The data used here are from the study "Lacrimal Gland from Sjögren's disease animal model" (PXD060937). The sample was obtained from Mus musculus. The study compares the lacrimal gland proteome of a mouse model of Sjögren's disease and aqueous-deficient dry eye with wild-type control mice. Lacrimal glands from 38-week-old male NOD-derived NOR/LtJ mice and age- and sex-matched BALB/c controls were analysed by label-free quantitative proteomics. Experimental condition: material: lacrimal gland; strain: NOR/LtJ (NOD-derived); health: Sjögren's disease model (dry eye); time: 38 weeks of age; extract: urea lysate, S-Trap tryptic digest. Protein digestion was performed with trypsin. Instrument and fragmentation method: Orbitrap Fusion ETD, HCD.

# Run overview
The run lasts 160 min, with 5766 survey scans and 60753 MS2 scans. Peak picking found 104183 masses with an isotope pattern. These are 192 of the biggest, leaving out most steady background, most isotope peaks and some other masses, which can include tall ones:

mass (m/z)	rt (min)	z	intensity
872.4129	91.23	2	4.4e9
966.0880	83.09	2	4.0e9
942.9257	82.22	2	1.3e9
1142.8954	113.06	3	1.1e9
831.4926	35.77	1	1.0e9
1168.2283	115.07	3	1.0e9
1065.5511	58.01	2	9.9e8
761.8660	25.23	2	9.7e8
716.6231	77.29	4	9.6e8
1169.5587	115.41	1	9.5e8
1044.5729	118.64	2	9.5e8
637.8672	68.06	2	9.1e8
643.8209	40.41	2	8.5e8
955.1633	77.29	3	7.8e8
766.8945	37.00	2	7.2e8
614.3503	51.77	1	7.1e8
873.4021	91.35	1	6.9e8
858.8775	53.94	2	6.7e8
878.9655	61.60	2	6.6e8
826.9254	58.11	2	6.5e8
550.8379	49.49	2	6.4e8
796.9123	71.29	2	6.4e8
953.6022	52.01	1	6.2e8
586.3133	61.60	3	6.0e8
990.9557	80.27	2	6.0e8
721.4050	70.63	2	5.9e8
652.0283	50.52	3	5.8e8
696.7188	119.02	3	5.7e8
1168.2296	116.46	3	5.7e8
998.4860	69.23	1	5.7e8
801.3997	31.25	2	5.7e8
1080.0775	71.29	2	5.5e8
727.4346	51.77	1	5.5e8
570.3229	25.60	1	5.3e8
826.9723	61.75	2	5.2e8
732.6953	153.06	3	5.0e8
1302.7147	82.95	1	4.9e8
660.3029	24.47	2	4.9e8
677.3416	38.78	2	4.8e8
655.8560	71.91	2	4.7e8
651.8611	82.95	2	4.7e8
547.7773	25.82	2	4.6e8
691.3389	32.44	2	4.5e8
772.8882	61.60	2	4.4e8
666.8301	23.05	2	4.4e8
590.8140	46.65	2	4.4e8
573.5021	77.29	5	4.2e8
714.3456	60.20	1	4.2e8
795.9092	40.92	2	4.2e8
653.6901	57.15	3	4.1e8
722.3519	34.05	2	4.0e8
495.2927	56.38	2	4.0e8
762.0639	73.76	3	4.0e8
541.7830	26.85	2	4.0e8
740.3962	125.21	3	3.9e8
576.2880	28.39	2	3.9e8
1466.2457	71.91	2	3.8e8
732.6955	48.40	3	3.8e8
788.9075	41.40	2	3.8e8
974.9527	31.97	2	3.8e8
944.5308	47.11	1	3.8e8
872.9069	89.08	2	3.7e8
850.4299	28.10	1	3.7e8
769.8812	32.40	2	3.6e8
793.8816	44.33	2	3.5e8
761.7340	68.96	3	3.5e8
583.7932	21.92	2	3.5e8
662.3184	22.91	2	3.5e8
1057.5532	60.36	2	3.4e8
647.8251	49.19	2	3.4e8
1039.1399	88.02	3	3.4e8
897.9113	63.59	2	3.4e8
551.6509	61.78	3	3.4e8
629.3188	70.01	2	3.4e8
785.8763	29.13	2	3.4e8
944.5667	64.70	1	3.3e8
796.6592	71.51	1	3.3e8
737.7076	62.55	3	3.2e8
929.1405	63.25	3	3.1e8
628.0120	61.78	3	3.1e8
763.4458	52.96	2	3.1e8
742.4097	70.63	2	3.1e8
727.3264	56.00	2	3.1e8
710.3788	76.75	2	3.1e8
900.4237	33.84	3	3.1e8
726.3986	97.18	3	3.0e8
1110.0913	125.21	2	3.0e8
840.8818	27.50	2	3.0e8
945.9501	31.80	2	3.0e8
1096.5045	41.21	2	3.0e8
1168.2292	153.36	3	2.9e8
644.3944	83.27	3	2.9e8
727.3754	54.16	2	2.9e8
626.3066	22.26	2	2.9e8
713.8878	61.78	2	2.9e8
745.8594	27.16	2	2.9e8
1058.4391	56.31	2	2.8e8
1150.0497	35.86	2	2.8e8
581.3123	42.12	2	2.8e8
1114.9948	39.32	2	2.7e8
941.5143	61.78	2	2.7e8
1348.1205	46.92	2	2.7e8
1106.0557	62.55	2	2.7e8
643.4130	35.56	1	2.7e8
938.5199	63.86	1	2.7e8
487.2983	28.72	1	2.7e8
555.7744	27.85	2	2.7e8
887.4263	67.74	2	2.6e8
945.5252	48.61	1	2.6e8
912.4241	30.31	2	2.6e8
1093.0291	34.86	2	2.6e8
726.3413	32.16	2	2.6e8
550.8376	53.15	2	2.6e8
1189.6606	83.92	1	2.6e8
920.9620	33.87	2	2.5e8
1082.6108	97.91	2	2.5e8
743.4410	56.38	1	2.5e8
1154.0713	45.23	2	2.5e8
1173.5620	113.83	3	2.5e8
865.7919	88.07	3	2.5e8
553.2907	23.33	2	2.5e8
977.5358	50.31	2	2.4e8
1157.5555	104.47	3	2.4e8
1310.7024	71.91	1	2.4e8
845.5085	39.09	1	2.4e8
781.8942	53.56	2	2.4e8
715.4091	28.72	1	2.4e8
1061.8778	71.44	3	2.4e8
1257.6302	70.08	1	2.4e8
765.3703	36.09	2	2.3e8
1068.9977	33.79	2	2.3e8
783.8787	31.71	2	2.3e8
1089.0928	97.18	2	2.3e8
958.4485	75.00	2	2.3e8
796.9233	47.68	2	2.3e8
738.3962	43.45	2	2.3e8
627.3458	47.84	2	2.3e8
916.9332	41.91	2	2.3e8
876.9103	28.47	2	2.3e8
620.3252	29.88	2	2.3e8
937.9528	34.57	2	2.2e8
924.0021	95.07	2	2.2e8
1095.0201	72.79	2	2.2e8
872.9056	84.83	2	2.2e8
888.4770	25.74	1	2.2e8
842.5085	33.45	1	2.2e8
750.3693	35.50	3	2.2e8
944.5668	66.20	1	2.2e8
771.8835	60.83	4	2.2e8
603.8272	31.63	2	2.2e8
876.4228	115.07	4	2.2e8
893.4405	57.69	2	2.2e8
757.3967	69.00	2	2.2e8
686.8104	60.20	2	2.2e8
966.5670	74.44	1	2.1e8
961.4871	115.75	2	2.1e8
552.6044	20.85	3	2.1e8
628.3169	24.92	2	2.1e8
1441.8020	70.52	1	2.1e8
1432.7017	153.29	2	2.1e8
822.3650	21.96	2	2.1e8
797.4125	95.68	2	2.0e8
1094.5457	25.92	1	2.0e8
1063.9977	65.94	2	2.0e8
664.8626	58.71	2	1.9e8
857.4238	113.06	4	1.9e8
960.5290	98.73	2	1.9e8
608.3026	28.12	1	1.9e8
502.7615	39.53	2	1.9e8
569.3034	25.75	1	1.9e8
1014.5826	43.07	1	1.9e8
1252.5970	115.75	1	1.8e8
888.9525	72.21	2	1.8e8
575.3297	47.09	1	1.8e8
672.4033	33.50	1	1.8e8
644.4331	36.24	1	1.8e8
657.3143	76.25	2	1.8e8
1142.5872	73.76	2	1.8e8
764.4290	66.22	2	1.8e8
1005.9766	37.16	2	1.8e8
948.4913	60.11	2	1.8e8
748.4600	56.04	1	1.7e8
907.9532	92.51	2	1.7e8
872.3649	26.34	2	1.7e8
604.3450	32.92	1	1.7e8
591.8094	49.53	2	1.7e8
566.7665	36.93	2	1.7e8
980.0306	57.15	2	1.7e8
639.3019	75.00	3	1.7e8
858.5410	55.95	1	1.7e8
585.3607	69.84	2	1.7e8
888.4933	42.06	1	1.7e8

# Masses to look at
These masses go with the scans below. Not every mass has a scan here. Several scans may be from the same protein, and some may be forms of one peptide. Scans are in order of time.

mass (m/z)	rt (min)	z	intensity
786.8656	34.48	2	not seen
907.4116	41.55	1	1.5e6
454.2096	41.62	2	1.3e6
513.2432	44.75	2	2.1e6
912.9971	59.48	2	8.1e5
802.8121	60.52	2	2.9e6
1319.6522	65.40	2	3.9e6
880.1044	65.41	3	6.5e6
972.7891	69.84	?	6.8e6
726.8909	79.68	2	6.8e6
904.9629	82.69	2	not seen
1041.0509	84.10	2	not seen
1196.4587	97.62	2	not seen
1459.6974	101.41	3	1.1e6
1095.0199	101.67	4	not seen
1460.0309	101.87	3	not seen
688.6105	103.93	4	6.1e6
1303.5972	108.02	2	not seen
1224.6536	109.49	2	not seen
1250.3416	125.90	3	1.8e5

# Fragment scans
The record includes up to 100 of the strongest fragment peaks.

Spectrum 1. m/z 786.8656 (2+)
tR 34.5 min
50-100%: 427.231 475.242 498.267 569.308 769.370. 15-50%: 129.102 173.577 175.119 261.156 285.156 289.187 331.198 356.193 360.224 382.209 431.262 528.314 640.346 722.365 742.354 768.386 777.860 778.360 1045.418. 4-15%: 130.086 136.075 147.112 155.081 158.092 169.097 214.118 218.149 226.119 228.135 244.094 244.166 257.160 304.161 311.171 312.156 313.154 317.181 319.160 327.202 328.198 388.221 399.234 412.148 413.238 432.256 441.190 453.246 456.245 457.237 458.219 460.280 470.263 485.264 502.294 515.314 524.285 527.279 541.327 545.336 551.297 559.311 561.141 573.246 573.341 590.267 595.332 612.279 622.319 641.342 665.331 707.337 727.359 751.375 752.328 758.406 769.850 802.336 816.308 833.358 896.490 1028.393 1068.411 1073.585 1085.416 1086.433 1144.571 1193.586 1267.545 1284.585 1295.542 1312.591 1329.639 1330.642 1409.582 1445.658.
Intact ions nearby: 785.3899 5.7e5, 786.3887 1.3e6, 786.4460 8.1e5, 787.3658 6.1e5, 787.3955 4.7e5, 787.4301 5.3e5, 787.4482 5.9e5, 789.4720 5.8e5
Peptide matches:
- QDANC(mmts)VRPDGPLNK 0.90
Fragment assignments:
ion	m/z
parent-NH3++	778.360
y1-H2O	129.102
y2	261.156
parent-H2O++	777.860
y5	528.314
b9	1045.418
b12	1312.591
y1	147.112
b9-NH3	1028.393
b4-NH3	412.148
b2	244.094
b10-NH3	1085.416
b7-NH3	816.308
y8	896.490
y12 iso1	1330.642
y12	1329.639
y10	1144.571
a12	1284.585
b13-NH3	1409.582
y12++	665.331
b5-NH3	561.141
b12-NH3	1295.542
y1-NH3	130.086

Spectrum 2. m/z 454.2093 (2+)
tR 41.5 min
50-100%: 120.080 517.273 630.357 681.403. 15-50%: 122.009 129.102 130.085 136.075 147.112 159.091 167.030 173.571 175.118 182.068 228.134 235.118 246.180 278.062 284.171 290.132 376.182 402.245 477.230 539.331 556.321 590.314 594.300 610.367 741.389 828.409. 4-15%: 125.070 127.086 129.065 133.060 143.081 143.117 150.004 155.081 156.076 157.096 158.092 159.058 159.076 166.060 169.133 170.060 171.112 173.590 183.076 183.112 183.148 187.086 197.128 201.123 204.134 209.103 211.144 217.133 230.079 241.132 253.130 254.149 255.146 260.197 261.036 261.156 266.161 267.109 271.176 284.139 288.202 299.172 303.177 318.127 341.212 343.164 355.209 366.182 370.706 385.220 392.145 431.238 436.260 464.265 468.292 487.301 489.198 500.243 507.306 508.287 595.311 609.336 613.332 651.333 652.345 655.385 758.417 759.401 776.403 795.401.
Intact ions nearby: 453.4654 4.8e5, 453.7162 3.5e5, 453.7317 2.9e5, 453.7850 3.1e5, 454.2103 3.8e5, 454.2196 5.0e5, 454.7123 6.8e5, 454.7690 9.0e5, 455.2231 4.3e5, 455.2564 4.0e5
Peptide matches:
- C(mmts)QLDNLR 0.99
Fragment assignments:
ion	m/z
y5	630.357
y4	517.273
y1	175.118
y3	402.245
y6-NH3	741.389
a1	122.009
b2	278.062
y2	288.202
y1-NH3	158.092
y2-NH3	271.176
b2-NH3	261.036
y4-NH3	500.243
y3-NH3	385.220
y6	758.417
y6-H2O++	370.706
y5-NH3	613.332

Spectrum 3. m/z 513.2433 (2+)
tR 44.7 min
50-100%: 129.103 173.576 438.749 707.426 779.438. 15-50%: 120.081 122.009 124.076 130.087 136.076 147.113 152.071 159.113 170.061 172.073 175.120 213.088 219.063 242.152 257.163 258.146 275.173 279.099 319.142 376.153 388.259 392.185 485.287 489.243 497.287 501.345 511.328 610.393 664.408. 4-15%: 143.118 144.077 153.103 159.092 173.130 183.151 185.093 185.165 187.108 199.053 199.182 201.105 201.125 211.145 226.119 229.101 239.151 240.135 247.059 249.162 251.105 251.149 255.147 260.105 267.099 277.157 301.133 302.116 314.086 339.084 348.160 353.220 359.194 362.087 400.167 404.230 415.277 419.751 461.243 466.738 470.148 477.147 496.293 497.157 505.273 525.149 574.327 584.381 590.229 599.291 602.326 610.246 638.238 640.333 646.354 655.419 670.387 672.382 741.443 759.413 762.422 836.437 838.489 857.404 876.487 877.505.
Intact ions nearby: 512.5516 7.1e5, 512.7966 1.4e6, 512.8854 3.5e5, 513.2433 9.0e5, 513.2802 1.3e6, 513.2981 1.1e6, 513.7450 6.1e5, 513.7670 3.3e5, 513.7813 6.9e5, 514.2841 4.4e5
Peptide matches:
- C(mmts)PDYIIQK 0.99
Fragment assignments:
ion	m/z
y6	779.438
y7++	438.749
y1-H2O	129.103
y1	147.113
y3	388.259
y2-NH3	258.146
y5	664.408
y1-NH3	130.087
internal PDY	376.153
imm(Y)	136.076
y2	275.173
y4	501.345
internal DYI	392.185
a2	219.063
y2-H2O	257.163
a1	122.009
b3	362.087
b4	525.149
y7	876.487
internal PDYII	602.326
a5	610.246
b2	247.059
a4	497.157
internal DYII	505.273
b5	638.238

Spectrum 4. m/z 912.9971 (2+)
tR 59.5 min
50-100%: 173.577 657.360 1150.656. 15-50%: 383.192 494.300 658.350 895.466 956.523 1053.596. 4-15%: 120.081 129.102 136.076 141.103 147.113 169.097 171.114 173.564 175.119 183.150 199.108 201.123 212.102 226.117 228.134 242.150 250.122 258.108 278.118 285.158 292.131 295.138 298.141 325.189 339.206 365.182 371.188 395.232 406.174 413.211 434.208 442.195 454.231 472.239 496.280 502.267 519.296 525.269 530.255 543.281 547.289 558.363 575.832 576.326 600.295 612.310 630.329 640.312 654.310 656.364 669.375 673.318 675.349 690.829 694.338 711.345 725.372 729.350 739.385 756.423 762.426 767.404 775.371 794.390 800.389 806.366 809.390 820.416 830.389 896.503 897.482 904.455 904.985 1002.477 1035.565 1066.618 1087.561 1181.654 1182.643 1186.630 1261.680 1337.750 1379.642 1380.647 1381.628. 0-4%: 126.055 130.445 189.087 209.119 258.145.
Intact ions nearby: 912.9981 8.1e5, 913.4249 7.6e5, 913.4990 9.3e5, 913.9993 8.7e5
Peptide matches: no reliable match

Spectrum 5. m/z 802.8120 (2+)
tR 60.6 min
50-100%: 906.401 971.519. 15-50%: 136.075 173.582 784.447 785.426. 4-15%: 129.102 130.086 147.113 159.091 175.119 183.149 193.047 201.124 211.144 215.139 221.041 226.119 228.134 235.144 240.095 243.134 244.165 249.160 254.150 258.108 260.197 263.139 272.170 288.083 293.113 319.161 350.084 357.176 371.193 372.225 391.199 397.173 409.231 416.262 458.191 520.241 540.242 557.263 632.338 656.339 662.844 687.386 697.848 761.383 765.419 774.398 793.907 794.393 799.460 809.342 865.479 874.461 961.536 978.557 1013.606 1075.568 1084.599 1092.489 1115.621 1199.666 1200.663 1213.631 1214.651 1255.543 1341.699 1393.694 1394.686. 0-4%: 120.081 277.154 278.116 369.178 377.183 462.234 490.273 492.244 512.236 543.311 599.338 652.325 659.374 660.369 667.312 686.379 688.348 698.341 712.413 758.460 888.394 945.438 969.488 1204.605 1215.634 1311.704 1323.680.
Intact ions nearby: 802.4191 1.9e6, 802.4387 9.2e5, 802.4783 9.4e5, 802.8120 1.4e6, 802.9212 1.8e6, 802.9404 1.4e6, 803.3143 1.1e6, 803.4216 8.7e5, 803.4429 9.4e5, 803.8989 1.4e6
Peptide matches:
- C(mmts)AEYWPSMEEGTR 0.99
Fragment assignments:
ion	m/z
y8	906.401
imm(Y)	136.075
y9	1092.489
b3	350.084
b2	221.041
y1	175.119
a2	193.047
imm(W)	159.091
y7	809.342
y10	1255.543
y8-H2O	888.394
y4	462.234
Probably co-isolated: YVQELPLETDGALR, 2+, precursor 802.42. Ions: b2 263.139, b3 391.199, y4 416.262, b4 520.241, y6 632.338, y7 761.383, y8 874.461, y9 971.519, y10 1084.599, y12 1341.699

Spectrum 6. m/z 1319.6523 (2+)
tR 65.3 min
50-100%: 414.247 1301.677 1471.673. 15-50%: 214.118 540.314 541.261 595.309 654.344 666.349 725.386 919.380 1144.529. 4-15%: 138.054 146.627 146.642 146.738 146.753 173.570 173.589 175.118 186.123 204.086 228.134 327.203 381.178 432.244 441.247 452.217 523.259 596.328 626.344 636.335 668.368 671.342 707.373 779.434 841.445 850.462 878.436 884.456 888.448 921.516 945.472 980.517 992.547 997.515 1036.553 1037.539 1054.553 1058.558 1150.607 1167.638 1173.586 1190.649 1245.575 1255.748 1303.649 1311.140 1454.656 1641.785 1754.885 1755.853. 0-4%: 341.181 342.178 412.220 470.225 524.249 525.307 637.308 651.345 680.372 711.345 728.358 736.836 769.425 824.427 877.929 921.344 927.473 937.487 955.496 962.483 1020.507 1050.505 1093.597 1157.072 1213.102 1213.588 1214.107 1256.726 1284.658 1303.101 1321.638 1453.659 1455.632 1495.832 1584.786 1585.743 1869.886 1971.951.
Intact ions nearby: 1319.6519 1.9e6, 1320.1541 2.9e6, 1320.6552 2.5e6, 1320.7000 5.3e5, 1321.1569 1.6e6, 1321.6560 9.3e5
Peptide matches:
- NVINVQTDLGIPETPKPSC(mmts)GDPAAR 0.99
Fragment assignments:
ion	m/z
y4	414.247
y14	1471.673
y9	919.380
y11	1144.529
b5	540.314
b2	214.118
b3	327.203
b4	441.247
parent-NH3++	1311.140
y16	1641.785
a2	186.123
b10	1054.553
y12	1245.575
y1	175.118
internal IN	228.134
b9-NH3	980.517
b10-NH3	1037.539
b11	1167.638
b8	884.456
y14-NH3	1454.656
b6	668.368
b10-H2O	1036.553
b11-NH3	1150.607
y17++ iso1	878.436
internal NVQ	342.178
y17++	877.929
b6-NH3	651.345
y14-H2O	1453.659
b7	769.425
y18	1869.886
y23++	1213.102

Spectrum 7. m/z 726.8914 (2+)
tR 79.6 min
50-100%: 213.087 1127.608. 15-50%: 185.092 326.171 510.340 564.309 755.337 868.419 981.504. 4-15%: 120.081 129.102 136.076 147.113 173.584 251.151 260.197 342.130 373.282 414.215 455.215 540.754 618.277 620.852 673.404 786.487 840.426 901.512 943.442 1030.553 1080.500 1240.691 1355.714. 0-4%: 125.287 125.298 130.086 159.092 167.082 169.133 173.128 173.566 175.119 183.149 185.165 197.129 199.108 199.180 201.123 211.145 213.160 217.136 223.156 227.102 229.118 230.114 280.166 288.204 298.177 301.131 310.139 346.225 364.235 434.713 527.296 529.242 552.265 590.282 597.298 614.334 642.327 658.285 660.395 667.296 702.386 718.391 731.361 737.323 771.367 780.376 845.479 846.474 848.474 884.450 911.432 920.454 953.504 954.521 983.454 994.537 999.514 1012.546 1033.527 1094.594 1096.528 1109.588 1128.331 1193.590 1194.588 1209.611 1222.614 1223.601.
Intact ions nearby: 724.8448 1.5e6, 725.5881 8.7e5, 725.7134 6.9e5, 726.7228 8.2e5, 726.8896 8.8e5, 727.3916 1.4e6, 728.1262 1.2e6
Peptide matches:
- PDLPEDLYHLIK 0.99
Fragment assignments:
ion	m/z
b2	213.087
y9	1127.608
b3	326.171
y9++	564.309
internal PEDLYH	755.337
a2	185.092
y4	510.340
y8	1030.553
y7	901.512
y6	786.487
y10	1240.691
y11	1355.714
y5	673.404
internal PED	342.130
y1	147.113
b9++	540.754
y2	260.197
internal LYH	414.215
internal DLPE	455.215
internal HL	251.151
b9	1080.500
internal PEDLY	618.277
y10++	620.852
y3	373.282
b8	943.442
imm(Y)	136.076
y1-H2O	129.102
internal DL-CO	201.123
internal PE	227.102
y9-H2O	1109.588
internal LYHL	527.296
internal HLI	364.235
y1-NH3	130.086
b6	667.296
internal YH	301.131
b10 iso1	1194.588
a3	298.177
b10	1193.590
b10++	597.298
internal HL-CO	223.156
b7	780.376
y8-H2O	1012.546
internal LP-CO	183.149
internal LP	211.145
internal PE-CO	199.108
internal DLYH	529.242
b5	552.265
internal DL	229.118

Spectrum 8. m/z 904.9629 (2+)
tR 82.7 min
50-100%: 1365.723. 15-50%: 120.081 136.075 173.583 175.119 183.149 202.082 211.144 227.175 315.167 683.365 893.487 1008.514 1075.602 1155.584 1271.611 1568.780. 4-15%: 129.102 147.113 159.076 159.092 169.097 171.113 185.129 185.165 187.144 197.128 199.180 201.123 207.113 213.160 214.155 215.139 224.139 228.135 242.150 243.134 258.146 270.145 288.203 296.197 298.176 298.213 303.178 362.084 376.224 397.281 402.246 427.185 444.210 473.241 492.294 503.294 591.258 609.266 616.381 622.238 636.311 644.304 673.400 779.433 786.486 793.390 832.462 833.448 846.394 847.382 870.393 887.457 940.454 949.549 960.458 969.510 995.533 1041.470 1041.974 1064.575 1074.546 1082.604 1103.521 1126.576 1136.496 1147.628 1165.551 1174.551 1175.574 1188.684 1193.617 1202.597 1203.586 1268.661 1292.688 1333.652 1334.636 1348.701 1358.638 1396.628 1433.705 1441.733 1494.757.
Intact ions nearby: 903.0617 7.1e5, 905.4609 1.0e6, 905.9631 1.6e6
Peptide matches:
- SNLEPLFDNYITNLR 0.99
Fragment assignments:
ion	m/z
y11	1365.723
b2	202.082
y9	1155.584
y7	893.487
y8	1008.514
y1	175.119
b3	315.167
imm(F)	120.081
imm(Y)	136.075
y11++	683.365
y12	1494.757
y4	503.294
y5	616.381
y10	1268.661
y11-NH3	1348.701
y3	402.246
internal PLFD	473.241
b4	444.210
y6	779.433
b4-NH3	427.185
y2	288.203

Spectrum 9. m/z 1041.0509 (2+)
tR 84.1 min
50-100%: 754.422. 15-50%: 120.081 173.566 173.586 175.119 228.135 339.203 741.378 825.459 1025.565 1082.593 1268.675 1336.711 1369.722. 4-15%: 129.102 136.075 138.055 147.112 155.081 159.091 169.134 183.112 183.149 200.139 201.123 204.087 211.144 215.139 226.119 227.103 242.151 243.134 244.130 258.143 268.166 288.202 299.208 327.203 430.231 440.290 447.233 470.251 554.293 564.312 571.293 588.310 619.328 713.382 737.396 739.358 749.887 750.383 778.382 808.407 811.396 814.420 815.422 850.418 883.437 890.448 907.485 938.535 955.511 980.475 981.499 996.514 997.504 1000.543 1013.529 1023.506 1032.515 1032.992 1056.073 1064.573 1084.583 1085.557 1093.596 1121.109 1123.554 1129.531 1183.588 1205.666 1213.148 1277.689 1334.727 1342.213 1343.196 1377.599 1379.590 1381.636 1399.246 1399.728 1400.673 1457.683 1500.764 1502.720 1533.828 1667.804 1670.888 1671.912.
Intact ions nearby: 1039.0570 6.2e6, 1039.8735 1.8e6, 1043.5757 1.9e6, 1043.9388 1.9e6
Peptide matches:
- LEPLQMTWGSLAPPLGNTR 0.99
Fragment assignments:
ion	m/z
y7	754.422
y11	1082.593
y12	1268.675
internal PLQ	339.203
y8	825.459
y13	1369.722
y1	175.119
y10	1025.565
y14	1500.764
b2	243.134
y7-NH3	737.396
internal PLG	268.166
y9	938.535
a2	215.139
y4	447.233
internal GSL	258.143
internal PLQMT	571.293
imm(W)	159.091

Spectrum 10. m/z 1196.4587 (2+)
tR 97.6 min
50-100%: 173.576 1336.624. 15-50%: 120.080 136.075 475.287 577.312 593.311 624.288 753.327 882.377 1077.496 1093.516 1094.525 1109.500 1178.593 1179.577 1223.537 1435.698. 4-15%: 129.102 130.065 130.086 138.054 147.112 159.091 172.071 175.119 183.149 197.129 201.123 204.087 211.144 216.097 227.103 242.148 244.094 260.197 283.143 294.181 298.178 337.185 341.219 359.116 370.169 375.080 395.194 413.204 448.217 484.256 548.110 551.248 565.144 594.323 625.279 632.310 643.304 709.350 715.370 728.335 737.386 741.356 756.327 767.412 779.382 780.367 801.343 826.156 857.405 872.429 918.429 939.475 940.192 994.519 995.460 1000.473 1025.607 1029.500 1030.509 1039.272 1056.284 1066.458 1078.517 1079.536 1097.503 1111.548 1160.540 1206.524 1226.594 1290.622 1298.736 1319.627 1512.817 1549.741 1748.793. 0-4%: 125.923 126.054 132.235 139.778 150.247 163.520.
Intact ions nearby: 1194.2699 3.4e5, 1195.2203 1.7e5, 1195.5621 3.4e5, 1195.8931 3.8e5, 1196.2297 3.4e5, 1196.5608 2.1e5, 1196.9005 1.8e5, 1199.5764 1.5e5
Peptide matches:
- C(mmts)GNEDC(mmts)ENVLNNLEEC(mmts)SQIK 0.99
Fragment assignments:
ion	m/z
y11	1336.624
y10	1223.537
y7	882.377
y6	753.327
y5	624.288
y9	1109.500
y12	1435.698
y4	475.287
b9	1056.284
y8	995.460
y1	147.112
y1-H2O	129.102
y13	1549.741
b9-NH3	1039.272
b5-NH3	548.110
y2	260.197
y10-NH3	1206.524
b5	565.144
y1-NH3	130.086
b8-NH3	940.192
b7-NH3	826.156
y12-H2O++	709.350

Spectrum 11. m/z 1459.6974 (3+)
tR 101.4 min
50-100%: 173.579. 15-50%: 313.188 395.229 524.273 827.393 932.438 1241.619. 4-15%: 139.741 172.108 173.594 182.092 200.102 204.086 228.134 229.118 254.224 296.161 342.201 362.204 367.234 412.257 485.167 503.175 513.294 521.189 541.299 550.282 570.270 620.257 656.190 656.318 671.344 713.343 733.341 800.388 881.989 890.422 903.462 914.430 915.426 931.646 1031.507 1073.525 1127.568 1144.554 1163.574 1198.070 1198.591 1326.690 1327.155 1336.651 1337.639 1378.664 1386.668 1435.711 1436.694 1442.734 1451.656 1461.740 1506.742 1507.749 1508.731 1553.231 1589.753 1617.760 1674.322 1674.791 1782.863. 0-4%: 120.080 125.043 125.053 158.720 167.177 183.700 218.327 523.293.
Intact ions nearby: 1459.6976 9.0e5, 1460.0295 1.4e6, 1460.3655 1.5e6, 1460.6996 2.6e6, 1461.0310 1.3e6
Peptide matches:
- QALVEFEDVLGAC(mmts)NAVNYAADNQIYIAGHPAFVNYSTSQK 0.99
Fragment assignments:
ion	m/z
y11	1241.619
b3	313.188
b5-NH3	524.273
b4-NH3	395.229
y7	827.393
b8	932.438
y14 iso1	1507.749
y14	1506.742
y13	1435.711
b2	200.102
b8-NH3	915.426
b8-H2O	914.430
b9	1031.507
internal VE	229.118
b3-NH3	296.161
y5	550.282
y10	1144.554
y12	1378.664
y6	713.343
b4	412.257
b5	541.299
b10-NH3	1127.568
y3	362.204
y24++	1336.651
y9	1073.525
b6-NH3	671.344
y22++	1198.070
internal LVE	342.201
y28++	1553.231
b7-NH3	800.388
a2	172.108
y16	1782.863
internal EFED	521.189
b2-H2O	182.092
b5-H2O	523.293
imm(F)	120.080

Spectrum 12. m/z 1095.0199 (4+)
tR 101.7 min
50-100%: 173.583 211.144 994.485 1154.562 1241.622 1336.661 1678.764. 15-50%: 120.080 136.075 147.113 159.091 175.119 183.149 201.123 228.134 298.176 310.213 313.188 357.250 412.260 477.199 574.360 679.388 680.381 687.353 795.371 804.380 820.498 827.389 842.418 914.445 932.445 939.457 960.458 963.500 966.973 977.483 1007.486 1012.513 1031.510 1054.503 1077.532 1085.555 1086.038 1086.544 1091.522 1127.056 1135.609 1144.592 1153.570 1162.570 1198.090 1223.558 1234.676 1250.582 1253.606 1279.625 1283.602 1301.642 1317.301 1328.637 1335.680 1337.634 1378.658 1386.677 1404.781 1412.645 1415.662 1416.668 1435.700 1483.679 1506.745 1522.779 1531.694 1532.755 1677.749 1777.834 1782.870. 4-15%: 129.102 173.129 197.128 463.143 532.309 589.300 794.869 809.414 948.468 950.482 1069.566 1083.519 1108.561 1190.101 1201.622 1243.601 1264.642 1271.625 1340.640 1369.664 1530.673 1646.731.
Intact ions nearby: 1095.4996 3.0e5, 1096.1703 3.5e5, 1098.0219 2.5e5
Same neutral mass as scan 11, at another charge and at about the same time. Shared peaks include that scan's y7, y11, y12, y13, y14, y16, y22++ and y24++.
Peptide matches:
- QALVEFEDVLGAC(mmts)NAVNYAADNQIYIAGHPAFVNYSTSQK 0.95
Fragment assignments:
ion	m/z
y11	1241.622
y24++	1336.661
b9	1031.510
y22++	1198.090
y21++	1162.570
imm(Y)	136.075
y20++	1127.056
y14	1506.745
y23++	1279.625
b8	932.445
imm(F)	120.080
y21-H2O++	1153.570
y13	1435.700
y1	147.113
b4	412.260
b3	313.188
y7	827.389
y16	1782.870
b10	1144.592
y12	1378.658
y18++	1012.513
b11	1201.622
y1-H2O	129.102
y17++	948.468
Probably co-isolated: SLPIVFDDFVDMEFGTGAVK, 2+, precursor 1094.04. Ions: b2 201.123, b3 298.176, y6 532.309, y9 939.457, y13 1415.662, y14 1530.673, y15 1677.749

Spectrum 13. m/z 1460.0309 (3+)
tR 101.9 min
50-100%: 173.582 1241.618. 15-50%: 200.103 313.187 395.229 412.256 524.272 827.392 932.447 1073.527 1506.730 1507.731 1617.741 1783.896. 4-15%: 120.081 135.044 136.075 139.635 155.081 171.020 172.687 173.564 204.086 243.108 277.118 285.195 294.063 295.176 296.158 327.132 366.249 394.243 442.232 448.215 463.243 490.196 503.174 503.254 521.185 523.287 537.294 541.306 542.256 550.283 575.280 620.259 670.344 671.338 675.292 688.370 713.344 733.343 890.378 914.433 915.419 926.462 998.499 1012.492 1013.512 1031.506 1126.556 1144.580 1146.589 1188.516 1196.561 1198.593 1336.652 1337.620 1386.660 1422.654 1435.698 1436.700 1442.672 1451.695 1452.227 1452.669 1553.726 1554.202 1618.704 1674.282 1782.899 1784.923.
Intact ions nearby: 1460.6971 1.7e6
Peptide matches:
- QALVEFEDVLGAC(mmts)NAVNYAADN(deam)QIYIAGHPAFVNYSTSQK 0.35
- QALVEFEDVLGAC(mmts)N(deam)AVNYAADNQIYIAGHPAFVNYSTSQK 0.20
- QALVEFEDVLGAC(mmts)NAVN(deam)YAADNQIYIAGHPAFVNYSTSQK 0.15
- QALVEFEDVLGAC(mmts)NAVNYAADNQ(deam)IYIAGHPAFVNYSTSQK 0.10
The peaks do not settle the modification site.
Fragment assignments under the best match:
ion	m/z
y11	1241.618
b3	313.187
y7	827.392
b30++	1617.741
b5-NH3	524.272
y14 iso1	1507.731
b4-NH3	395.229
y9	1073.527
b8	932.447
b4	412.256
y16 iso1	1783.896
b2	200.103
y14	1506.730
y13 iso1	1436.700
y28++	1553.726
b9	1031.506
y13	1435.698
y6	713.344
y8	926.462
b10	1144.580
internal EFED	521.185
y16	1782.899
b6-NH3	671.338
y5	550.283
y31++	1674.282
y25++	1386.660
b5	541.306
y22++	1198.593
b3-H2O	295.176
b9-H2O	1013.512
b8-NH3	915.419
b8-H2O	914.433
b3-NH3	296.158
b5-H2O	523.287
b4-H2O	394.243
b6	688.370
a3	285.195
internal EF	277.118
b6-H2O	670.344
y4	463.243
imm(Y)	136.075
imm(F)	120.081

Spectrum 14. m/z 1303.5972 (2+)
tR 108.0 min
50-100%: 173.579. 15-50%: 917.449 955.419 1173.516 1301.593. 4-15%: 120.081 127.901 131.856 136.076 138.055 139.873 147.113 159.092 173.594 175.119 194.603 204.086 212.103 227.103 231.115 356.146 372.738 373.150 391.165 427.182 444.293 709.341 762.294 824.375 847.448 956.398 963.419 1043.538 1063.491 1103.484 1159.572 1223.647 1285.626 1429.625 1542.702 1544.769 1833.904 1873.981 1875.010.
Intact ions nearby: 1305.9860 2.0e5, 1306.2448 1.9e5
Peptide matches:
- EFNFPEEAVLQQAFMDFQMQR with an M+1 precursor 0.90
Fragment assignments:
ion	m/z
y10	1301.593
y9	1173.516
y7	955.419
y12	1542.702
y5	709.341
internal PEEA	427.182
y1	175.119
y11	1429.625
internal PEE	356.146
imm(F)	120.081
y6	824.375
b3	391.165
b9	1063.491
b3-H2O	373.150

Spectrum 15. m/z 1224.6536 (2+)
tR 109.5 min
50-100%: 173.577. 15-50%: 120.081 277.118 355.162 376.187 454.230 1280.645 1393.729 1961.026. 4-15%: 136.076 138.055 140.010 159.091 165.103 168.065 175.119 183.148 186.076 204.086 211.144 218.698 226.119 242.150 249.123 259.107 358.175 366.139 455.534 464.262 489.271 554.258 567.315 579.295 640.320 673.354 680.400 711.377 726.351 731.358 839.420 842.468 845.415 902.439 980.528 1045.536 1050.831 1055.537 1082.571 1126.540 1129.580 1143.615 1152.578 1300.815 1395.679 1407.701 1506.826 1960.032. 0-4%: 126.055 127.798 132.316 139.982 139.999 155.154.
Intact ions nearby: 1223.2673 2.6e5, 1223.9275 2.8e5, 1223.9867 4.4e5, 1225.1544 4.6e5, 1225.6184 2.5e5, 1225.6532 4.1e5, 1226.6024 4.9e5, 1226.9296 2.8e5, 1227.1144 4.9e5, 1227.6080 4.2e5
Peptide matches:
- EFVIPQEVILGAGQQLFDFAAR 0.99
Fragment assignments:
ion	m/z
y12	1280.645
b2	277.118
b3	376.187
imm(F)	120.081
y13	1393.729
internal PQEV	454.230
internal PQE	355.162
y4	464.262
y10	1152.578
internal PQEVI	567.315
y14	1506.826
y6	726.351
y1	175.119
y18	1960.032
b3-H2O	358.175
b2-H2O	259.107
b4	489.271
y5	579.295
internal PQEVIL	680.400
a2	249.123
y18++	980.528
internal LGA	242.150

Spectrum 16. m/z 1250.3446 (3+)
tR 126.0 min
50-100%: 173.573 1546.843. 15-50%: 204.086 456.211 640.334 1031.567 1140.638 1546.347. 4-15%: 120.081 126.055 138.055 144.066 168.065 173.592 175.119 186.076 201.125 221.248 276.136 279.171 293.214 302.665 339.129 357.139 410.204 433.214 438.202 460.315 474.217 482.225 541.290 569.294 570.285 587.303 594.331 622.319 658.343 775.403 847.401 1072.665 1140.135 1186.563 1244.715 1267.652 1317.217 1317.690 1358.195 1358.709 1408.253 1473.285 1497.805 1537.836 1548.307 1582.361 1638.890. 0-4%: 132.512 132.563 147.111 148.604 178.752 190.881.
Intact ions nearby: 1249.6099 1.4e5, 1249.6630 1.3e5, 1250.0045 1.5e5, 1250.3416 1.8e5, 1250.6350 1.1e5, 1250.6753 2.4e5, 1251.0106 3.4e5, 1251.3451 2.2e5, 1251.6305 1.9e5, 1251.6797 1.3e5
Peptide matches:
- N(deam)GTTVLAPPDVQQQYLSSIQHLLGDGLTELVTVIK 0.55
Fragment assignments:
ion	m/z
y28++ iso1	1546.843
y28++	1546.347
b5-H2O	456.211
b7-H2O	640.334
b7	658.343
y10	1072.665
y12	1244.715
b26-H2O++	1358.709
b6-H2O	569.294
y28-NH3++	1537.836
y4	460.315
b5	474.217
b6	587.303
b4-H2O	357.139
y27++	1497.805
b6-NH3	570.285
y1	147.111

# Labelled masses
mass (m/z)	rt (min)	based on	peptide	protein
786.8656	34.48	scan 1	QDANC(mmts)VRPDGPLNK	Ptprc
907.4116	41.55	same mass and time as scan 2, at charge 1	C(mmts)QLDNLR	Ptprc
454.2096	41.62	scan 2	C(mmts)QLDNLR	Ptprc
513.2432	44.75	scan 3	C(mmts)PDYIIQK	Ptprc
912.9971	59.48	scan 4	not assigned	-
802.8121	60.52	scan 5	C(mmts)AEYWPSMEEGTR	Ptprc
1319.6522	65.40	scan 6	NVINVQTDLGIPETPKPSC(mmts)GDPAAR	Ptprc
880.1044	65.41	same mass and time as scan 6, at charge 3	NVINVQTDLGIPETPKPSC(mmts)GDPAAR	Ptprc
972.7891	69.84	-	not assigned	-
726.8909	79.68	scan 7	PDLPEDLYHLIK	Rps13
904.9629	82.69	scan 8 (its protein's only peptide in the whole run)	SNLEPLFDNYITNLR	Krt84 (or a close relative), a contaminant (rests on one peptide)
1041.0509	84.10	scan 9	LEPLQMTWGSLAPPLGNTR	Ppp6r1
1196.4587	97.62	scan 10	C(mmts)GNEDC(mmts)ENVLNNLEEC(mmts)SQIK	Ptprc
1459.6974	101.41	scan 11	QALVEFEDVLGAC(mmts)NAVNYAADNQIYIAGHPAFVNYSTSQK	Hnrnpl
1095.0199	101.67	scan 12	QALVEFEDVLGAC(mmts)NAVNYAADNQIYIAGHPAFVNYSTSQK	Hnrnpl
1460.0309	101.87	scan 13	QALVEFEDVLGAC(mmts)NAVNYAADN(deam)QIYIAGHPAFVNYSTSQK (only a guess)	Hnrnpl, if the peptide is right
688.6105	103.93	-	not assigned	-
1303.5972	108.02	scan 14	EFNFPEEAVLQQAFMDFQMQR with an M+1 precursor	Ppp6r1
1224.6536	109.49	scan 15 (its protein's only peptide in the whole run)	EFVIPQEVILGAGQQLFDFAAR	Hk3 (rests on one peptide)
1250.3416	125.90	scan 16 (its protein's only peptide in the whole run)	N(deam)GTTVLAPPDVQQQYLSSIQHLLGDGLTELVTVIK (uncertain)	Pex3, if the peptide is right (rests on one peptide)

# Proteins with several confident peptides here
- Scans 1, 2, 3, 5, 6 and 10: 6 peptides of Receptor-type tyrosine-protein phosphatase C (Ptprc, P06800). These scans cover residues 235-254, 339-345, 366-390, 751-763, 778-785 and 1244-1257 of its 1293 residues.
- Scans 9 and 14: 2 peptides of Serine/threonine-protein phosphatase 6 regulatory subunit 1 (Ppp6r1, Q7TSI3). These scans cover residues 337-355 and 540-560 of its 856 residues.